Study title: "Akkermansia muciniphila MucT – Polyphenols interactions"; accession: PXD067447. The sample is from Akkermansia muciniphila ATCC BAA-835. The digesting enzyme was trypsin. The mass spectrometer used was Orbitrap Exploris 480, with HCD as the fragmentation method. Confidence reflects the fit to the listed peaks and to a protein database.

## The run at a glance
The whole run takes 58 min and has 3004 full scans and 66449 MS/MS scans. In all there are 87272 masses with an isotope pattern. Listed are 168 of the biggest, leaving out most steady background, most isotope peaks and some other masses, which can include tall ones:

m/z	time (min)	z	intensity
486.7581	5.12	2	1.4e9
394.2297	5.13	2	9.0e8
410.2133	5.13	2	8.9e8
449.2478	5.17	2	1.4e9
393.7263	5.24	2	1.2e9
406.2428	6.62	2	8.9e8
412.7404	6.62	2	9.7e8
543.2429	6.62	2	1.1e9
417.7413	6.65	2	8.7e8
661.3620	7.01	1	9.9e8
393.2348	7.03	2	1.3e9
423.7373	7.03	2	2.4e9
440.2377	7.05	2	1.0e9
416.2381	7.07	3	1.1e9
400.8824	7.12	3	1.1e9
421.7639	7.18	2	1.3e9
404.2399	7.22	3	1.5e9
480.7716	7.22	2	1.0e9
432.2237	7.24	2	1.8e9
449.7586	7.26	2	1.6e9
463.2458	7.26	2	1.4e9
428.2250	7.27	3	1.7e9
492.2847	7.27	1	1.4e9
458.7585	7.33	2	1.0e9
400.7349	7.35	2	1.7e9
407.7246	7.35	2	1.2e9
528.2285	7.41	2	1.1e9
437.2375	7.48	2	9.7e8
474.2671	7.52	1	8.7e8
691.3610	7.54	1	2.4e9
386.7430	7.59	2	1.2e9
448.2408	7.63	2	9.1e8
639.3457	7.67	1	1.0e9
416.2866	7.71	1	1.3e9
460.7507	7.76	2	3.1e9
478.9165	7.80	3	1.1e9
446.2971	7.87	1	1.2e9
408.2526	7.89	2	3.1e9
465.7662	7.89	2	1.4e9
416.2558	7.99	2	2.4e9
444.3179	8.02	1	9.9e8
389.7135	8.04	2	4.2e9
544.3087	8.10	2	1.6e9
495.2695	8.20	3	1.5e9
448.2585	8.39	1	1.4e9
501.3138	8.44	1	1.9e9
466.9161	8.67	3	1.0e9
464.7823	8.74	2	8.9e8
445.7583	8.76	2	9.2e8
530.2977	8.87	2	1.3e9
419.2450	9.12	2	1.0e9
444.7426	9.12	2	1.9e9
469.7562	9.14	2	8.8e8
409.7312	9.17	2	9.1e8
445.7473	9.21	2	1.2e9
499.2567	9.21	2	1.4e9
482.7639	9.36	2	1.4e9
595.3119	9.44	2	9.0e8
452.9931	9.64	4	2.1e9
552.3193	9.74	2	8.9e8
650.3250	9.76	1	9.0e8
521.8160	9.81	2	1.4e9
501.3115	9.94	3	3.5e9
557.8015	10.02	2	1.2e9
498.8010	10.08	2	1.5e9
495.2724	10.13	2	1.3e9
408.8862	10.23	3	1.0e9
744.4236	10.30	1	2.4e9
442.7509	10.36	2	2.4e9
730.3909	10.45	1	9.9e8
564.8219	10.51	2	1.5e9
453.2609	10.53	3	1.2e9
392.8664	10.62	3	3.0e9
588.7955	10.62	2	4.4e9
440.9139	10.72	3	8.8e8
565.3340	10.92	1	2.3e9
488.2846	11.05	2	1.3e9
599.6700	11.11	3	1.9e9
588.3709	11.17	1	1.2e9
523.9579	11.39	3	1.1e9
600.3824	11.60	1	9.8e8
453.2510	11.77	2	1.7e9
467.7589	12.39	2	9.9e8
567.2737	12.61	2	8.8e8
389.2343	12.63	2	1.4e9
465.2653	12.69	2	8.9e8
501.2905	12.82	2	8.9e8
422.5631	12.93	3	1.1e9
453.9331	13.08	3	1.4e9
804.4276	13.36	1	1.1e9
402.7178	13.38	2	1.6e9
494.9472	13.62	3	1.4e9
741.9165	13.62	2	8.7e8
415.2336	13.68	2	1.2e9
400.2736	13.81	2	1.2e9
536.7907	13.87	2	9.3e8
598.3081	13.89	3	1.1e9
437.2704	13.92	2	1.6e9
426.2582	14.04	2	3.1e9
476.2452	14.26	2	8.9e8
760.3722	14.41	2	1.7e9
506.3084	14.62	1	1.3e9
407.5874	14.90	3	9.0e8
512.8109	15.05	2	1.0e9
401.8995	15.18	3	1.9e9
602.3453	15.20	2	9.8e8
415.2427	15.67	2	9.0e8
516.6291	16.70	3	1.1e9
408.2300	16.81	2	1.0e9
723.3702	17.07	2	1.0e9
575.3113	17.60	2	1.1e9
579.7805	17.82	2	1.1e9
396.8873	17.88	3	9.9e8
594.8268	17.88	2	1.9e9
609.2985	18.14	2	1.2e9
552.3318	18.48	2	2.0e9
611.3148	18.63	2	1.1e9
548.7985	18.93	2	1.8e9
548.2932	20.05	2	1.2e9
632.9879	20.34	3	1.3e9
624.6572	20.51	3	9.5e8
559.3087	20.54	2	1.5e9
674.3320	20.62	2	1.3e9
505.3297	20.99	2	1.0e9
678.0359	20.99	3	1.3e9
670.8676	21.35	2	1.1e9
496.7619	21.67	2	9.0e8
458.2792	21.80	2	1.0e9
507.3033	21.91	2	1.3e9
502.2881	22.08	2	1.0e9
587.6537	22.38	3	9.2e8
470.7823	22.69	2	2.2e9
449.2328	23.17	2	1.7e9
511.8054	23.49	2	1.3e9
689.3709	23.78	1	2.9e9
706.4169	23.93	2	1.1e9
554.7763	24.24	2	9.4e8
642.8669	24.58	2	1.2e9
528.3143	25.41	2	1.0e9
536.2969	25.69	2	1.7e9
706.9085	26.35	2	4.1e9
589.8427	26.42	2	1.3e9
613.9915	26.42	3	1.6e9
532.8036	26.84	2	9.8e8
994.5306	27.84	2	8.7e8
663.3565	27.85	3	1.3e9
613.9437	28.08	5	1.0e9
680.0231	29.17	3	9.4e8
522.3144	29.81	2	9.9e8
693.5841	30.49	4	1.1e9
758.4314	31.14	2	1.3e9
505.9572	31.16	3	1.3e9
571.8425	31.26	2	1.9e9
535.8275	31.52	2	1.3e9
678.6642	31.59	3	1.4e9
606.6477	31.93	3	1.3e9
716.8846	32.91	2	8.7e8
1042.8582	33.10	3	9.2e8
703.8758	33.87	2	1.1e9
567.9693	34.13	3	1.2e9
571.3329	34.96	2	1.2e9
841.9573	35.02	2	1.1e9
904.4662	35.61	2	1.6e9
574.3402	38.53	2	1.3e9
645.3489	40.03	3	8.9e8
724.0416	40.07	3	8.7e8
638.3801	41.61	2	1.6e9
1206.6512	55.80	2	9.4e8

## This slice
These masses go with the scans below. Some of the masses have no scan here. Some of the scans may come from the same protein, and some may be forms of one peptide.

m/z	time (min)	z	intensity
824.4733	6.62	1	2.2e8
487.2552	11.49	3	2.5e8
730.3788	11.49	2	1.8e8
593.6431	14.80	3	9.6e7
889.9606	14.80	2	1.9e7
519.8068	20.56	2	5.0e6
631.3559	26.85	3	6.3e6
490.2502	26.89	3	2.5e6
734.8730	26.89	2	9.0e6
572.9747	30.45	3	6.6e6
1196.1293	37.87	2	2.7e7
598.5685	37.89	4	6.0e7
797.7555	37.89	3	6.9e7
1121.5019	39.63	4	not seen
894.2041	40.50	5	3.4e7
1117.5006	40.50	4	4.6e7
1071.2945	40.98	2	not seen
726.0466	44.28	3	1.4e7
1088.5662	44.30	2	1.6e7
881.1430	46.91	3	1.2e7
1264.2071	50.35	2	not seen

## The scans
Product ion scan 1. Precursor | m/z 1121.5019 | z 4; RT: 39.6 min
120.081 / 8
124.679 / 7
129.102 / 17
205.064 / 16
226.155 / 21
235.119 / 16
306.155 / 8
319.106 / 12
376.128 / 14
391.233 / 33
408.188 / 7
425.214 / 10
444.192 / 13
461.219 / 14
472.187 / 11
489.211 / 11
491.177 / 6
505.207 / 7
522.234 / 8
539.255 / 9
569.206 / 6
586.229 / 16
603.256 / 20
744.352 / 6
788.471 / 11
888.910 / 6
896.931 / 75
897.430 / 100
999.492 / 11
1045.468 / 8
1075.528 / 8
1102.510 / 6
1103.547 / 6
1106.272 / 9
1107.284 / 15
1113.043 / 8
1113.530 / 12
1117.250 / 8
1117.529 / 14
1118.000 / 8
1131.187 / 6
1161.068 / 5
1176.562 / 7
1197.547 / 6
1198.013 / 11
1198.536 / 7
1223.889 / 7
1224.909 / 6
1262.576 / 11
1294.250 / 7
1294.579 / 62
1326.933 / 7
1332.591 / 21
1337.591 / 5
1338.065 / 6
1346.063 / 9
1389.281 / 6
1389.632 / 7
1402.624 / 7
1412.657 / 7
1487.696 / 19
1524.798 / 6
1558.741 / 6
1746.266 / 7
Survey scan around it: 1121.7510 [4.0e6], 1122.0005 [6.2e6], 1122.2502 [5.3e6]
Assignments:
- 391.233: y3
- 788.471: y7
- 1487.696: y13
- 744.352: y13++
- 1558.741: y14
- 896.931: y16++
- 1294.250: y34+++
- 205.064: b2
- 319.106: b3
- 376.128: b4
- 489.211: b5
- 603.256: b6
- 1346.063: b24++
- 425.214: b5-CH4SO
- 472.187: b5-NH3
- 539.255: b6-CH4SO
- 586.229: b6-NH3
- 461.219: a5
- 1117.250: p-NH3++++
- 306.155: internal PHA
- 491.177: internal PDYD
- 120.081: immonium F
- 897.430: y16++ 13C
Peptide call: M[+15.9949]GNGLNPDYDFWSFGKDGDSDLKDPHAPENEDDIGNLPKF
Assignment confidence: good, 90%
From: Prepilin-type N-terminal cleavage/methylation domain-containing protein (Amuc_1583, B2ULL6)

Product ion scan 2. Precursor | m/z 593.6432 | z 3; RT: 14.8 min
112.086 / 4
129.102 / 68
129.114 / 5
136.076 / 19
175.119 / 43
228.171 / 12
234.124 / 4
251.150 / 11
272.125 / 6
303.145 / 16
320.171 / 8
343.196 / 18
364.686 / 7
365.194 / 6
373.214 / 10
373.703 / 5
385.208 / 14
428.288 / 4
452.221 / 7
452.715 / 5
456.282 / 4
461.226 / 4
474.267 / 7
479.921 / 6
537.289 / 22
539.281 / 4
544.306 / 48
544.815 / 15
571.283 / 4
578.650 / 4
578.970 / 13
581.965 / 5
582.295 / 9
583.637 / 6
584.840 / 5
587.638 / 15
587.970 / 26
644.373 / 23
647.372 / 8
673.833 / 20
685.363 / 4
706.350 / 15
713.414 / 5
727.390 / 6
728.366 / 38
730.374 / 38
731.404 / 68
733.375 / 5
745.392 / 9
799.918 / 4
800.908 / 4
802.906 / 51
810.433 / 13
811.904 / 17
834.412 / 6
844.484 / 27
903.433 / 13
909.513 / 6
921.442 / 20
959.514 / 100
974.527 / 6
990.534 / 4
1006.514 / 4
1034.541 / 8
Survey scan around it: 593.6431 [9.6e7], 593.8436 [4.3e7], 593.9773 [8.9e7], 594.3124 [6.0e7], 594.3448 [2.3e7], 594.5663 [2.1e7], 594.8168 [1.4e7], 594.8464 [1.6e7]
Assignments:
- 175.119: y1
- 745.392: y6
- 537.289: y9++
- 673.833: y12++
- 730.374: y13++
- 320.171: b2
- 706.350: b6
- 834.412: b7
- 921.442: b8
- 461.226: b8++
- 1034.541: b9
- 802.906: b14++
- 727.390: y6-H2O
- 728.366: y6-NH3
- 364.686: y6-NH3++
- 799.918: y14-NH3++
- 303.145: b2-NH3
- 903.433: b8-H2O
- 452.221: b8-H2O++
- 452.715: b8-NH3++
- 587.638: p-H2O+++
- 587.970: p-NH3+++
- 571.283: internal PTRTD
- 112.086: immonium R-NH3
- 129.114: immonium R
- 136.076: immonium Y
Peptide call: YRLGSEQSIPTRTDR
Assignment confidence: firm, 99%
From: Prepilin-type N-terminal cleavage/methylation domain-containing protein (Amuc_1583, B2ULL6)
Likely also present: VKDISGLTPTR (2+, m/z 593.84): b2 228.171, b3 343.196, b4 456.282, y4 474.267, y6 644.373, b7 713.414, y7 731.404, y8 844.484, y9 959.514

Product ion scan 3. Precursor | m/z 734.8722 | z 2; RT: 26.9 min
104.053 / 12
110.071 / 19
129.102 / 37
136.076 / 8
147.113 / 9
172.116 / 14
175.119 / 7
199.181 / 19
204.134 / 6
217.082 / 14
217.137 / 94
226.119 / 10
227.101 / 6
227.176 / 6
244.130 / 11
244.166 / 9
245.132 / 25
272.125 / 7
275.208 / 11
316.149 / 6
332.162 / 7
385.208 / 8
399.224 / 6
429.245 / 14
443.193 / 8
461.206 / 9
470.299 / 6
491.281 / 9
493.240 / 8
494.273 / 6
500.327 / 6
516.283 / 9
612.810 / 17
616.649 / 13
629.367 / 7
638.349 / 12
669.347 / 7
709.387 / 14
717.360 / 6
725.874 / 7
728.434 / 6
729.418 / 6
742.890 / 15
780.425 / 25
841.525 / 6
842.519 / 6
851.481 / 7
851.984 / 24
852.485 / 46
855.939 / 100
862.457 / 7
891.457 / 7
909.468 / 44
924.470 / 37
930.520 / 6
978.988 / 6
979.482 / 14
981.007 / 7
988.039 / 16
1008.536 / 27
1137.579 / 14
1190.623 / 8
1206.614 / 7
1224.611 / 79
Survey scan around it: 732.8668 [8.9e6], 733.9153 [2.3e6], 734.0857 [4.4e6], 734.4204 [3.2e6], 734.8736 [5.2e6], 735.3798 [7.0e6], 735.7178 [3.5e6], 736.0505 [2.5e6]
Assignments:
- 147.113: y1
- 275.208: y2
- 491.281: y4
- 638.349: y5
- 709.387: y6
- 780.425: y7
- 909.468: y8
- 1008.536: y9
- 1137.579: y10
- 1224.611: y11
- 612.810: y11++
- 669.347: y12++
- 245.132: b2
- 332.162: b3
- 461.206: b4
- 129.102: y1-H2O
- 891.457: y8-H2O
- 443.193: b4-H2O
- 217.137: a2
- 217.082: internal SE
- 244.130: internal DK
- 272.125: internal EAA
- 316.149: internal SEV
- 104.053: immonium M
Peptide call: MISEVEAAFTDKK
Assignment confidence: firm, 99%
From: Periplasmic binding protein (Amuc_1928, B2UNM5)

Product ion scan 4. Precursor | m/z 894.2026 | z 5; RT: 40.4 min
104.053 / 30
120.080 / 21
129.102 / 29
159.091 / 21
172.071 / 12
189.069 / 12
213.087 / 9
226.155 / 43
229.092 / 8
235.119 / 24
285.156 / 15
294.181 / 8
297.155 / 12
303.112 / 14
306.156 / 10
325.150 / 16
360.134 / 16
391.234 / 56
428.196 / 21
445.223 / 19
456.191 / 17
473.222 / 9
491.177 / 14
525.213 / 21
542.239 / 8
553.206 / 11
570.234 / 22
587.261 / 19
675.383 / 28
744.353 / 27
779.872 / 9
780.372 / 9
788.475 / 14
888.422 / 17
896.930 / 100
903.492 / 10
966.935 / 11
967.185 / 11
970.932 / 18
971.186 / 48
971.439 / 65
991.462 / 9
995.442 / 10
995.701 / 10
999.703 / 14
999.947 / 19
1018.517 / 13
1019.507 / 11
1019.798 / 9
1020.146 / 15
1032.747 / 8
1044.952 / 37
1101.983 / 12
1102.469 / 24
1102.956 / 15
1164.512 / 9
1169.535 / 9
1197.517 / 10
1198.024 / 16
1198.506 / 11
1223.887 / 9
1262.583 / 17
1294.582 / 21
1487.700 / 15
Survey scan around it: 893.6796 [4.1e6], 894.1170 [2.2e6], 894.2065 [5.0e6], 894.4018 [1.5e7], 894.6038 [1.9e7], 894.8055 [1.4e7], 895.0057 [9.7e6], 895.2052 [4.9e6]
Against scan 1, this peptide measures about 16.00 Da lighter. Shared peaks include scan 1's y3, y13, y13++ and y16++. Shifted by that mass: that scan's b2 to 189.069, b3 to 303.112, b4 to 360.134, b6 to 587.261.
Assignments:
- 294.181: y2
- 391.234: y3
- 675.383: y6
- 903.492: y8
- 1018.517: y9
- 1487.700: y13
- 744.353: y13++
- 779.872: y14++
- 896.930: y16++
- 1019.798: y28+++
- 189.069: b2
- 303.112: b3
- 360.134: b4
- 473.222: b5
- 587.261: b6
- 888.422: y16-NH3++
- 456.191: b5-NH3
- 570.234: b6-NH3
- 445.223: a5
- 172.071: internal GN
- 213.087: internal PD
- 226.155: internal PK
- 229.092: internal GNG
- 235.119: internal PH
- 285.156: internal NGL
- 306.156: internal PHA
- 491.177: internal PDYD
- 104.053: immonium M
- 120.080: immonium F
- 159.091: immonium W
- 780.372: y14++ 13C
Peptide call: MGNGLNPDYDFWSFGKDGDSDLKDPHAPENEDDIGNLPKF
Assignment confidence: good, 90%
From: Prepilin-type N-terminal cleavage/methylation domain-containing protein (Amuc_1583, B2ULL6)

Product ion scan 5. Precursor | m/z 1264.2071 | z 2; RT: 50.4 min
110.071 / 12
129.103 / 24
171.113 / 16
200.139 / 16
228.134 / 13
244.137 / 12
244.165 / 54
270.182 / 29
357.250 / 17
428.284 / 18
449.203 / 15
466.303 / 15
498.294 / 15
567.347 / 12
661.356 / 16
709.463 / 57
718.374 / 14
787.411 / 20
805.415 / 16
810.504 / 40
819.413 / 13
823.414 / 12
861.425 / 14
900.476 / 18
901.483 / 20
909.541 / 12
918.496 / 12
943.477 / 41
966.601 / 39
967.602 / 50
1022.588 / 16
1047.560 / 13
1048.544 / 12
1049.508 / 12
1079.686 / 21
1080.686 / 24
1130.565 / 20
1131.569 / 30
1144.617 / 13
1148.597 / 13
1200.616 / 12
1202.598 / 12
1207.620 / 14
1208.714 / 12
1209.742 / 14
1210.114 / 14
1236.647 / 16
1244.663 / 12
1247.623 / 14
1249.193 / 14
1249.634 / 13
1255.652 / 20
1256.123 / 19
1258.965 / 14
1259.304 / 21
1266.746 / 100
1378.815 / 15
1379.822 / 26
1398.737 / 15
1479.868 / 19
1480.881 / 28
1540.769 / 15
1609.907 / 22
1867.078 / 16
Assignments:
- 244.165: y2
- 357.250: y3
- 428.284: y4
- 709.463: y7
- 810.504: y8
- 966.601: y10
- 1079.686: y11
- 1208.714: y12
- 1378.815: y14
- 1479.868: y15
- 171.113: b2
- 270.182: b3
- 498.294: b5
- 661.356: b6
- 718.374: b7
- 805.415: b8
- 918.496: b9
- 1148.597: b11
- 129.103: y1-H2O
- 787.411: b8-H2O
- 900.476: b9-H2O
- 1130.565: b11-H2O
- 449.203: internal LDYG
- 466.303: internal PALAL
- 901.483: b9-H2O 13C
- 967.602: y10 13C
- 1080.686: y11 13C
- 1131.569: b11-H2O 13C
- 1379.822: y14 13C
- 1480.881: y15 13C
Peptide call: VAVLDYGSLETIGELGVTPALALPK picked at isotope +1
Assignment confidence: firm, 99%
From: Periplasmic binding protein (Amuc_1928, B2UNM5)

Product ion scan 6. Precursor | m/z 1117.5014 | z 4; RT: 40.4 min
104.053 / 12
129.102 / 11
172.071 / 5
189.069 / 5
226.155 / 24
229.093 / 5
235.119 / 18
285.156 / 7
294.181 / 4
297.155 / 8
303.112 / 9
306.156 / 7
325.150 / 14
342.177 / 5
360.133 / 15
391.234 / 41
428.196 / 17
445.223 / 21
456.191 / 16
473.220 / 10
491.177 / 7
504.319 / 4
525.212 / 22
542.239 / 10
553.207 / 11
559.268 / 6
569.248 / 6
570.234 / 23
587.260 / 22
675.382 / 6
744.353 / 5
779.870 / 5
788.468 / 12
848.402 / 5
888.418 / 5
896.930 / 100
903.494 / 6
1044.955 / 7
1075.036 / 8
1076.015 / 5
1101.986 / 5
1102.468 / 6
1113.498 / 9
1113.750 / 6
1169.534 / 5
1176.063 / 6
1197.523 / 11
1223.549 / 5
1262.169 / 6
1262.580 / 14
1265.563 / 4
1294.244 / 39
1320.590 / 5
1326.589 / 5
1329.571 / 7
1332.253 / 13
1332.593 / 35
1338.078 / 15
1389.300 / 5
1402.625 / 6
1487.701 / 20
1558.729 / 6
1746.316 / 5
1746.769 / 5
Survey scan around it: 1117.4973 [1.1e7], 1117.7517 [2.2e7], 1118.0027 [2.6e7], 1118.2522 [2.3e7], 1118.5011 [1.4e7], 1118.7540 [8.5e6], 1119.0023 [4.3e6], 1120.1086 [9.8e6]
The same neutral mass as scan 4, at another charge and at about the same time. Shared peaks include that scan's y2, y3, y6, y8, y13, y13++, y14++ and y16++.
Assignments:
- 294.181: y2
- 391.234: y3
- 504.319: y4
- 675.382: y6
- 788.468: y7
- 903.494: y8
- 1487.701: y13
- 744.353: y13++
- 1558.729: y14
- 779.870: y14++
- 848.402: y15++
- 896.930: y16++
- 1075.036: y19++
- 1176.063: y21++
- 1223.549: y32+++
- 1294.244: y34+++
- 1332.253: y35+++
- 189.069: b2
- 303.112: b3
- 360.133: b4
- 473.220: b5
- 587.260: b6
- 1338.078: b24++
- 888.418: y16-NH3++
- 456.191: b5-NH3
- 569.248: b6-H2O
- 570.234: b6-NH3
- 1329.571: b24-NH3++
- 445.223: a5
- 559.268: a6
- 172.071: internal GN
- 226.155: internal PK
- 229.093: internal GNG
- 235.119: internal PH
- 285.156: internal NGL
- 306.156: internal PHA
- 342.177: internal GNGL
- 491.177: internal PDYD
- 104.053: immonium M
- 1332.593: y35+++ 13C
Peptide call: MGNGLNPDYDFWSFGKDGDSDLKDPHAPENEDDIGNLPKF
Assignment confidence: good, 90%
From: Prepilin-type N-terminal cleavage/methylation domain-containing protein (Amuc_1583, B2ULL6)

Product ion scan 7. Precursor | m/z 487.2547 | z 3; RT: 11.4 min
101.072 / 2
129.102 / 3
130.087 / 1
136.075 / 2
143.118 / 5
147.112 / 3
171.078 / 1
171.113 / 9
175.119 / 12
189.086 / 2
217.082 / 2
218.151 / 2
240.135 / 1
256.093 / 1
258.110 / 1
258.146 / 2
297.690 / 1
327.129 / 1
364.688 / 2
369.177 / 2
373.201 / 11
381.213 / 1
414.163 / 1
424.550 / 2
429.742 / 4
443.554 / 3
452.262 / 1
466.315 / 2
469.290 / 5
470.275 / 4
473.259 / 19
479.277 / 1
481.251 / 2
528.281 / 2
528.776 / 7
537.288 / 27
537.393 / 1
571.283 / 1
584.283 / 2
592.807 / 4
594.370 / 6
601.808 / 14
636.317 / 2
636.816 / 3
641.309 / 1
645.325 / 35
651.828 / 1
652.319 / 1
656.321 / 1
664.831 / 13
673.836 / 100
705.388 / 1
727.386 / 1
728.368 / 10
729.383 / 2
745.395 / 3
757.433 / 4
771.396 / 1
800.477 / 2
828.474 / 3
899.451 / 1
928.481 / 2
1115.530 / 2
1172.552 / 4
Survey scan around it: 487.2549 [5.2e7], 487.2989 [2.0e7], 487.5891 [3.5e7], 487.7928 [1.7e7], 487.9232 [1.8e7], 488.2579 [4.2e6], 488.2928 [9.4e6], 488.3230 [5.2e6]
Relative to scan 2, the neutral mass is about 319.17 Da lighter. The peaks in common include scan 2's y1, y6, y9++ and y12++.
Assignments:
- 175.119: y1
- 745.395: y6
- 373.201: y6++
- 429.742: y7++
- 473.259: y8++
- 537.288: y9++
- 601.808: y10++
- 645.325: y11++
- 673.836: y12++
- 171.113: b2
- 258.146: b3
- 727.386: y6-H2O
- 728.368: y6-NH3
- 364.688: y6-NH3++
- 928.481: y8-NH3
- 528.281: y9-H2O++
- 528.776: y9-NH3++
- 592.807: y10-H2O++
- 636.317: y11-H2O++
- 636.816: y11-NH3++
- 664.831: y12-H2O++
- 240.135: b3-H2O
- 369.177: b4-H2O
- 143.118: a2
- 481.251: p-H2O+++
- 189.086: internal SE-CO
- 217.082: internal SE
- 258.110: internal EQ
- 571.283: internal PTRTD
- 101.072: immonium Q
Peptide call: LGSEQSIPTRTDR
Assignment confidence: firm, 99%
From: Prepilin-type N-terminal cleavage/methylation domain-containing protein (Amuc_1583, B2ULL6)
Likely also present: RIPVQYAK (2+, m/z 487.79): y1 147.112, y2 218.151, y3 381.213, b4 466.315, b5 594.370, y6 705.388, b6 757.433, b7 828.474

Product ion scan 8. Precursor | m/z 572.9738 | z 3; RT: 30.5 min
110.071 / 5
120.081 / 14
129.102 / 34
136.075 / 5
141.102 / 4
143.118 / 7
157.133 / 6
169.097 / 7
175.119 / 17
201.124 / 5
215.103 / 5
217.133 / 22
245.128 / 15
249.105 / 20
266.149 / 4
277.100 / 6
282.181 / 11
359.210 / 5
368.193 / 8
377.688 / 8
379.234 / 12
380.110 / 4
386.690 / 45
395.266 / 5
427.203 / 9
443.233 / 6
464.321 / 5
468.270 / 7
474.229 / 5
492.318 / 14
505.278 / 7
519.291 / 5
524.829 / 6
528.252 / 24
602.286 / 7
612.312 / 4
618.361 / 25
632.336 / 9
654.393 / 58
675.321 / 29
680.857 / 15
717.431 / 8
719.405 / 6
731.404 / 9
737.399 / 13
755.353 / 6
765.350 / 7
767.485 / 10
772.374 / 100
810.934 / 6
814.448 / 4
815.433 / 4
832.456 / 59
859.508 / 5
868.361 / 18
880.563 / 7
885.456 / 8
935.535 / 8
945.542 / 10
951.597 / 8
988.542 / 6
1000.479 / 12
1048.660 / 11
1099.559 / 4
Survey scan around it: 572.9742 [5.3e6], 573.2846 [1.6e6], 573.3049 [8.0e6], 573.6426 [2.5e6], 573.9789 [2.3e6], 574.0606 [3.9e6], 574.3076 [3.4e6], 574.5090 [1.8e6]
Assignments:
- 175.119: y1
- 427.203: y3
- 528.252: y4
- 675.321: y5
- 772.374: y6
- 386.690: y6++
- 885.456: y7
- 443.233: y7++
- 1000.479: y8
- 1099.559: y9
- 505.278: b5
- 618.361: b6
- 717.431: b7
- 832.456: b8
- 945.542: b9
- 755.353: y6-NH3
- 377.688: y6-H2O++
- 814.448: b8-H2O
- 815.433: b8-NH3
- 215.103: internal VD
- 217.133: internal PF-CO
- 245.128: internal PF
- 110.071: immonium H
- 120.081: immonium F
Peptide call: KFGATLVDIPFTHDR
Assignment confidence: firm, 99%
From: Endoribonuclease YbeY (ybeY, B2UMF7)

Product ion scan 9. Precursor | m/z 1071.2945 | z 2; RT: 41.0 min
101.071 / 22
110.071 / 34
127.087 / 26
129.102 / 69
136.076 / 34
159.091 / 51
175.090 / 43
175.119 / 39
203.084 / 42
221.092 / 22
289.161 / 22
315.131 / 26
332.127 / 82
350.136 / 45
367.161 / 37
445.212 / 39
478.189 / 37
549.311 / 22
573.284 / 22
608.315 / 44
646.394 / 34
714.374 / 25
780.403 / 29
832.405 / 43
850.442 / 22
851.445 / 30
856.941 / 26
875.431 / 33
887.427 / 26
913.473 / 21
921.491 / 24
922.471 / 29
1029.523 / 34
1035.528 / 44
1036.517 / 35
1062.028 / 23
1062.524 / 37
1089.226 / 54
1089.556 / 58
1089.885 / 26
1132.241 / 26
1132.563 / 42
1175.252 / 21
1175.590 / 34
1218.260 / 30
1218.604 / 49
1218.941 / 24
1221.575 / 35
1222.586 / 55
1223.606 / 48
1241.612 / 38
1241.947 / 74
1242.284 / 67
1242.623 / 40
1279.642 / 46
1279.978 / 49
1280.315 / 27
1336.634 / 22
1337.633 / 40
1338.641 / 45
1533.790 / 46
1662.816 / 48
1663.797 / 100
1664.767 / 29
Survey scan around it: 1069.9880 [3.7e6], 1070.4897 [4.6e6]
Assignments: no ion series assigned
Peptide call: no peptide assigned
Part of the spectrum fits: YGEQPDLDWNAATEFINR (2+, m/z 1069.99): y1 175.119, b2 221.092, y2 289.161, b3 350.136, y4 549.311, y7 850.442, y9 1035.528, y11 1336.634

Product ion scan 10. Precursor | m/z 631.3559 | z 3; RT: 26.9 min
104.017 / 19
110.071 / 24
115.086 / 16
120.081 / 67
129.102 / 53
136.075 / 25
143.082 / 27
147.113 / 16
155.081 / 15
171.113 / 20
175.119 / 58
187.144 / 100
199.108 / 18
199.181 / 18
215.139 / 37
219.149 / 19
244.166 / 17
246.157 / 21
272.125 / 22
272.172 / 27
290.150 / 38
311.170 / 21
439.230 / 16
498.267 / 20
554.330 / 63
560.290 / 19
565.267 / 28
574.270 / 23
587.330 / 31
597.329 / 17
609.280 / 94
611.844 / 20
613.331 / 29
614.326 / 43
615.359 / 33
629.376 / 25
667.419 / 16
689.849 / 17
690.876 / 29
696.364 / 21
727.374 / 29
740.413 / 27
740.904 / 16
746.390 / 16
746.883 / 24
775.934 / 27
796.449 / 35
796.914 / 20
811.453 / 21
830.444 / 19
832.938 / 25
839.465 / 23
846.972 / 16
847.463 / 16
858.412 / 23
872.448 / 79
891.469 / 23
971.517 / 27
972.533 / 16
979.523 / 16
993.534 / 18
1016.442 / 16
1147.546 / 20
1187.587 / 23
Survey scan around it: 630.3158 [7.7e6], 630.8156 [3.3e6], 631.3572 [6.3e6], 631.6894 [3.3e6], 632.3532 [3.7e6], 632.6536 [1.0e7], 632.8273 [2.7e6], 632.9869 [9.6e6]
Assignments:
- 147.113: y1
- 244.166: y2
- 554.330: y5
- 667.419: y6
- 796.449: y7
- 215.139: b2
- 839.465: b8
- 613.331: b12++
- 129.102: y1-H2O
- 979.523: b10-H2O
- 187.144: a2
- 311.170: internal PVN
- 110.071: immonium H
Peptide call: TITATHTLGTVELPVNPK
Assignment confidence: good, 90%
From: Periplasmic binding protein (Amuc_1928, B2UNM5)

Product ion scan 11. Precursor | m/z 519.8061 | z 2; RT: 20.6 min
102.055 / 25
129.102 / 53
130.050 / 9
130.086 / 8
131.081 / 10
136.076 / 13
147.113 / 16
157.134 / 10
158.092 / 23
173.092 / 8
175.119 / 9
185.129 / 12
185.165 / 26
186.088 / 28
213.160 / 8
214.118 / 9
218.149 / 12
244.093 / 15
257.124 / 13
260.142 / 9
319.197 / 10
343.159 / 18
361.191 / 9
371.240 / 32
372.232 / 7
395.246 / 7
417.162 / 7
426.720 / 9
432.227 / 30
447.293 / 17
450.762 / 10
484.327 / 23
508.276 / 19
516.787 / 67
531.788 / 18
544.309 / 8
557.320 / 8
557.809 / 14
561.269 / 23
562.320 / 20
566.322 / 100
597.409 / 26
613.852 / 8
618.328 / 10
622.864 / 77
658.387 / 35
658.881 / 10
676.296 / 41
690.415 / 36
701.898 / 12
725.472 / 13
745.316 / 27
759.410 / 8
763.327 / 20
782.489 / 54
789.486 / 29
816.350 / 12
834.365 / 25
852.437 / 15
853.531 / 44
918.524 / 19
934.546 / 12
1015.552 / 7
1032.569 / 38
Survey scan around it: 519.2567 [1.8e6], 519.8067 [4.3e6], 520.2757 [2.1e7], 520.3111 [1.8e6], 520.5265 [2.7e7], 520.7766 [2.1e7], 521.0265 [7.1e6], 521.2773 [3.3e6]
Assignments:
- 175.119: y1
- 371.240: y3
- 484.327: y4
- 597.409: y5
- 725.472: y6
- 782.489: y7
- 853.531: y8
- 186.088: b2
- 257.124: b3
- 158.092: a2
Peptide call: NAAGQIIPVR
Assignment confidence: firm, 99%
From: Coagulation factor 5/8 type domain protein (Amuc_0803, B2UQA1)
Likely also present: KMTAEDSALVNEVKDKTAK (4+, m/z 520.28): y1 147.113, y2 218.149, b2 260.142, y3 319.197, b3 361.191, b4 432.227, y4 447.293, b5 561.269, y5 562.320, b6 676.296, y6 690.415, b7 763.327, y7 789.486, b8 834.365, y8 918.524, y9 1032.569

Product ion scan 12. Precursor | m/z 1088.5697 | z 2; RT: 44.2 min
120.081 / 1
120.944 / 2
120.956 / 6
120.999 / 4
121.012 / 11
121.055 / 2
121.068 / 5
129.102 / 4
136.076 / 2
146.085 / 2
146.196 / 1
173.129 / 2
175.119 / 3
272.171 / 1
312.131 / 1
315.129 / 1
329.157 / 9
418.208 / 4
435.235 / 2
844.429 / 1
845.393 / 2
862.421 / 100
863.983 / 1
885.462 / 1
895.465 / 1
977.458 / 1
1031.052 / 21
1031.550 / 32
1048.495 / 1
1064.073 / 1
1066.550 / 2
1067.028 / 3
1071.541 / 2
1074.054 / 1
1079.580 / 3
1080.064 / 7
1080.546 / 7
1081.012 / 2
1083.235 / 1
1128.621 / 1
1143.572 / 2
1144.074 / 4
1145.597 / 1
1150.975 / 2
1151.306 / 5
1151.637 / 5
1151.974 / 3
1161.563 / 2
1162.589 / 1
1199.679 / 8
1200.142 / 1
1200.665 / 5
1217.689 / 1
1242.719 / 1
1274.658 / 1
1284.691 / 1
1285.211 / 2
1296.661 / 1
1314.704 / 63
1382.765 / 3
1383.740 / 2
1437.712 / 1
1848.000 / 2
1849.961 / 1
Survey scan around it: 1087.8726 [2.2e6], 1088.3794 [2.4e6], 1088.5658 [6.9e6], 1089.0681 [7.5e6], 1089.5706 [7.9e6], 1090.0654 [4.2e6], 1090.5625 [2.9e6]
Assignments:
- 175.119: y1
- 435.235: y3
- 862.421: y7
- 977.458: y8
- 1048.495: y9
- 1161.563: y10
- 1274.658: y11
- 1437.712: y12
- 1848.000: y16
- 1031.052: y18++
- 329.157: b3
- 1128.621: b10
- 1199.679: b11
- 1314.704: b12
- 418.208: y3-NH3
- 845.393: y7-NH3
- 1143.572: y10-H2O
- 312.131: b3-NH3
- 885.462: b8-NH3
- 1080.064: p-NH3++
- 136.076: immonium Y
- 1031.550: y18++ 13C
Peptide call: DGRPVTLYILADPWGSPYR
Assignment confidence: firm, 99%
From: Prepilin-type N-terminal cleavage/methylation domain-containing protein (Amuc_1583, B2ULL6)

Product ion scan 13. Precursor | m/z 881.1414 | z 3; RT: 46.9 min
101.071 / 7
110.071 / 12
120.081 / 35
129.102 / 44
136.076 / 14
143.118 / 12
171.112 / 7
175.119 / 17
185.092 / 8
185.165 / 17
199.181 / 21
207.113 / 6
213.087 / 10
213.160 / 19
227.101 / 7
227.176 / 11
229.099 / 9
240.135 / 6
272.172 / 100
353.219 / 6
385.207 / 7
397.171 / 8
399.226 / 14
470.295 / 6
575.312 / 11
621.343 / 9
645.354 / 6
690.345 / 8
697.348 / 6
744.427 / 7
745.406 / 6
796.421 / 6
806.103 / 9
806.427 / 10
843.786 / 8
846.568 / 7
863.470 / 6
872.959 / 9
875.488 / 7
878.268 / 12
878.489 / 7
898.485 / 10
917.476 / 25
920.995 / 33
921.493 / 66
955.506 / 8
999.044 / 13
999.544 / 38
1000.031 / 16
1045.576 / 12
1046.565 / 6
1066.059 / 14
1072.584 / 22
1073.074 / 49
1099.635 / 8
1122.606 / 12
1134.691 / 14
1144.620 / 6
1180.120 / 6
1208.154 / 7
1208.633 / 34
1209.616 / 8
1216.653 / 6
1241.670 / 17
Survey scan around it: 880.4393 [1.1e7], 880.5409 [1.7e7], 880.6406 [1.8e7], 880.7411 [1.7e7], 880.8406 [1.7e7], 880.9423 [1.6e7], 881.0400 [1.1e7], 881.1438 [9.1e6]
Assignments:
- 175.119: y1
- 575.312: y5
- 690.345: y6
- 917.476: y8
- 1045.576: y9
- 1144.620: y10
- 920.995: y17++
- 999.044: y19++
- 1072.584: y20++
- 227.176: b2
- 399.226: b4
- 645.354: b6
- 898.485: b9
- 863.470: y16-H2O++
- 199.181: a2
- 385.207: internal LGDV
- 120.081: immonium F
- 921.493: y17++ 13C
Peptide call: LLGDVFGVPEKAAEAVKNIDEAVTR
Assignment confidence: firm, 99%
From: Periplasmic binding protein (Amuc_1928, B2UNM5)

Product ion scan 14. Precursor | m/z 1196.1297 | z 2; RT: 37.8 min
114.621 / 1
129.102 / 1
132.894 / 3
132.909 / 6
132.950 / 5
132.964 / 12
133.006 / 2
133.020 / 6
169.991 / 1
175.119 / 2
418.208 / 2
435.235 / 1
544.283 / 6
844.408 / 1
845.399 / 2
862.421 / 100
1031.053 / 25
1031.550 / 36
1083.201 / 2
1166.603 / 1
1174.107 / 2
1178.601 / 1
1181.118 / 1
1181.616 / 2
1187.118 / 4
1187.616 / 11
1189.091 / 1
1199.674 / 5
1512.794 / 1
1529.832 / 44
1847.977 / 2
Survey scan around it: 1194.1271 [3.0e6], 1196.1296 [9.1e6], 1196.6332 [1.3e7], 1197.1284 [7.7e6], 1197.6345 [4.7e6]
Against scan 12, this peptide measures about 215.12 Da heavier. The peaks in common include that scan's y1, y3, y7, y16 and y18++. Moved by the same mass: scan 12's b3 to 544.283 (b5 here), b12 to 1529.832 (b14 here).
Assignments:
- 175.119: y1
- 435.235: y3
- 862.421: y7
- 1847.977: y16
- 1031.053: y18++
- 544.283: b5
- 1529.832: b14
- 418.208: y3-NH3
- 844.408: y7-H2O
- 845.399: y7-NH3
- 1512.794: b14-NH3
- 1187.118: p-H2O++
- 1187.616: p-NH3++
- 1031.550: y18++ 13C
Peptide call: SKDGRPVTLYILADPWGSPYR
Assignment confidence: good, 90%
From: Prepilin-type N-terminal cleavage/methylation domain-containing protein (Amuc_1583, B2ULL6)

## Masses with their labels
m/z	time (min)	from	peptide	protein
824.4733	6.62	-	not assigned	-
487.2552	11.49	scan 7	LGSEQSIPTRTDR	Prepilin-type N-terminal cleavage/methylation domain-containing protein (B2ULL6)
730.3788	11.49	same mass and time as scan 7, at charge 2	LGSEQSIPTRTDR	Prepilin-type N-terminal cleavage/methylation domain-containing protein (B2ULL6)
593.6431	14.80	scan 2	YRLGSEQSIPTRTDR	Prepilin-type N-terminal cleavage/methylation domain-containing protein (B2ULL6)
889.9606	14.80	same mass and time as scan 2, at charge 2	YRLGSEQSIPTRTDR	Prepilin-type N-terminal cleavage/methylation domain-containing protein (B2ULL6)
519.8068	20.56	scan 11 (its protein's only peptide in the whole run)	NAAGQIIPVR	Coagulation factor 5/8 type domain protein (B2UQA1) (rests on one peptide)
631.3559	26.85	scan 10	TITATHTLGTVELPVNPK	Periplasmic binding protein (B2UNM5)
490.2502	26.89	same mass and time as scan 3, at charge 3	MISEVEAAFTDKK	Periplasmic binding protein (B2UNM5)
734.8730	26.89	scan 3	MISEVEAAFTDKK	Periplasmic binding protein (B2UNM5)
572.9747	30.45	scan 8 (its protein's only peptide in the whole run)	KFGATLVDIPFTHDR	ybeY (rests on one peptide)
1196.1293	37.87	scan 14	SKDGRPVTLYILADPWGSPYR	Prepilin-type N-terminal cleavage/methylation domain-containing protein (B2ULL6)
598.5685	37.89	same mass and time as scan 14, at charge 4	SKDGRPVTLYILADPWGSPYR	Prepilin-type N-terminal cleavage/methylation domain-containing protein (B2ULL6)
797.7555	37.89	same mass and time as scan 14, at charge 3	SKDGRPVTLYILADPWGSPYR	Prepilin-type N-terminal cleavage/methylation domain-containing protein (B2ULL6)
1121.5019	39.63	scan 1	M[+15.9949]GNGLNPDYDFWSFGKDGDSDLKDPHAPENEDDIGNLPKF	Prepilin-type N-terminal cleavage/methylation domain-containing protein (B2ULL6)
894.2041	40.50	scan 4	MGNGLNPDYDFWSFGKDGDSDLKDPHAPENEDDIGNLPKF	Prepilin-type N-terminal cleavage/methylation domain-containing protein (B2ULL6)
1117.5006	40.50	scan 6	MGNGLNPDYDFWSFGKDGDSDLKDPHAPENEDDIGNLPKF	Prepilin-type N-terminal cleavage/methylation domain-containing protein (B2ULL6)
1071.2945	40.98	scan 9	not assigned	-
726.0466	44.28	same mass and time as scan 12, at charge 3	DGRPVTLYILADPWGSPYR	Prepilin-type N-terminal cleavage/methylation domain-containing protein (B2ULL6)
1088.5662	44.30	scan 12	DGRPVTLYILADPWGSPYR	Prepilin-type N-terminal cleavage/methylation domain-containing protein (B2ULL6)
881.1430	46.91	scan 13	LLGDVFGVPEKAAEAVKNIDEAVTR	Periplasmic binding protein (B2UNM5)
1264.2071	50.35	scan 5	VAVLDYGSLETIGELGVTPALALPK picked at isotope +1	Periplasmic binding protein (B2UNM5)

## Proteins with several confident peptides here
- Scans 1, 2, 4, 6, 7, 12 and 14: 5 peptides of Prepilin-type N-terminal cleavage/methylation domain-containing protein (Amuc_1583, B2ULL6). These scans cover residues 142-177 and 183-222 of its 222 residues.
- Scans 3, 5, 10 and 13: 4 peptides of Periplasmic binding protein (Amuc_1928, B2UNM5). These scans cover residues 27-44, 46-70, 146-170 and 295-307 of its 307 residues.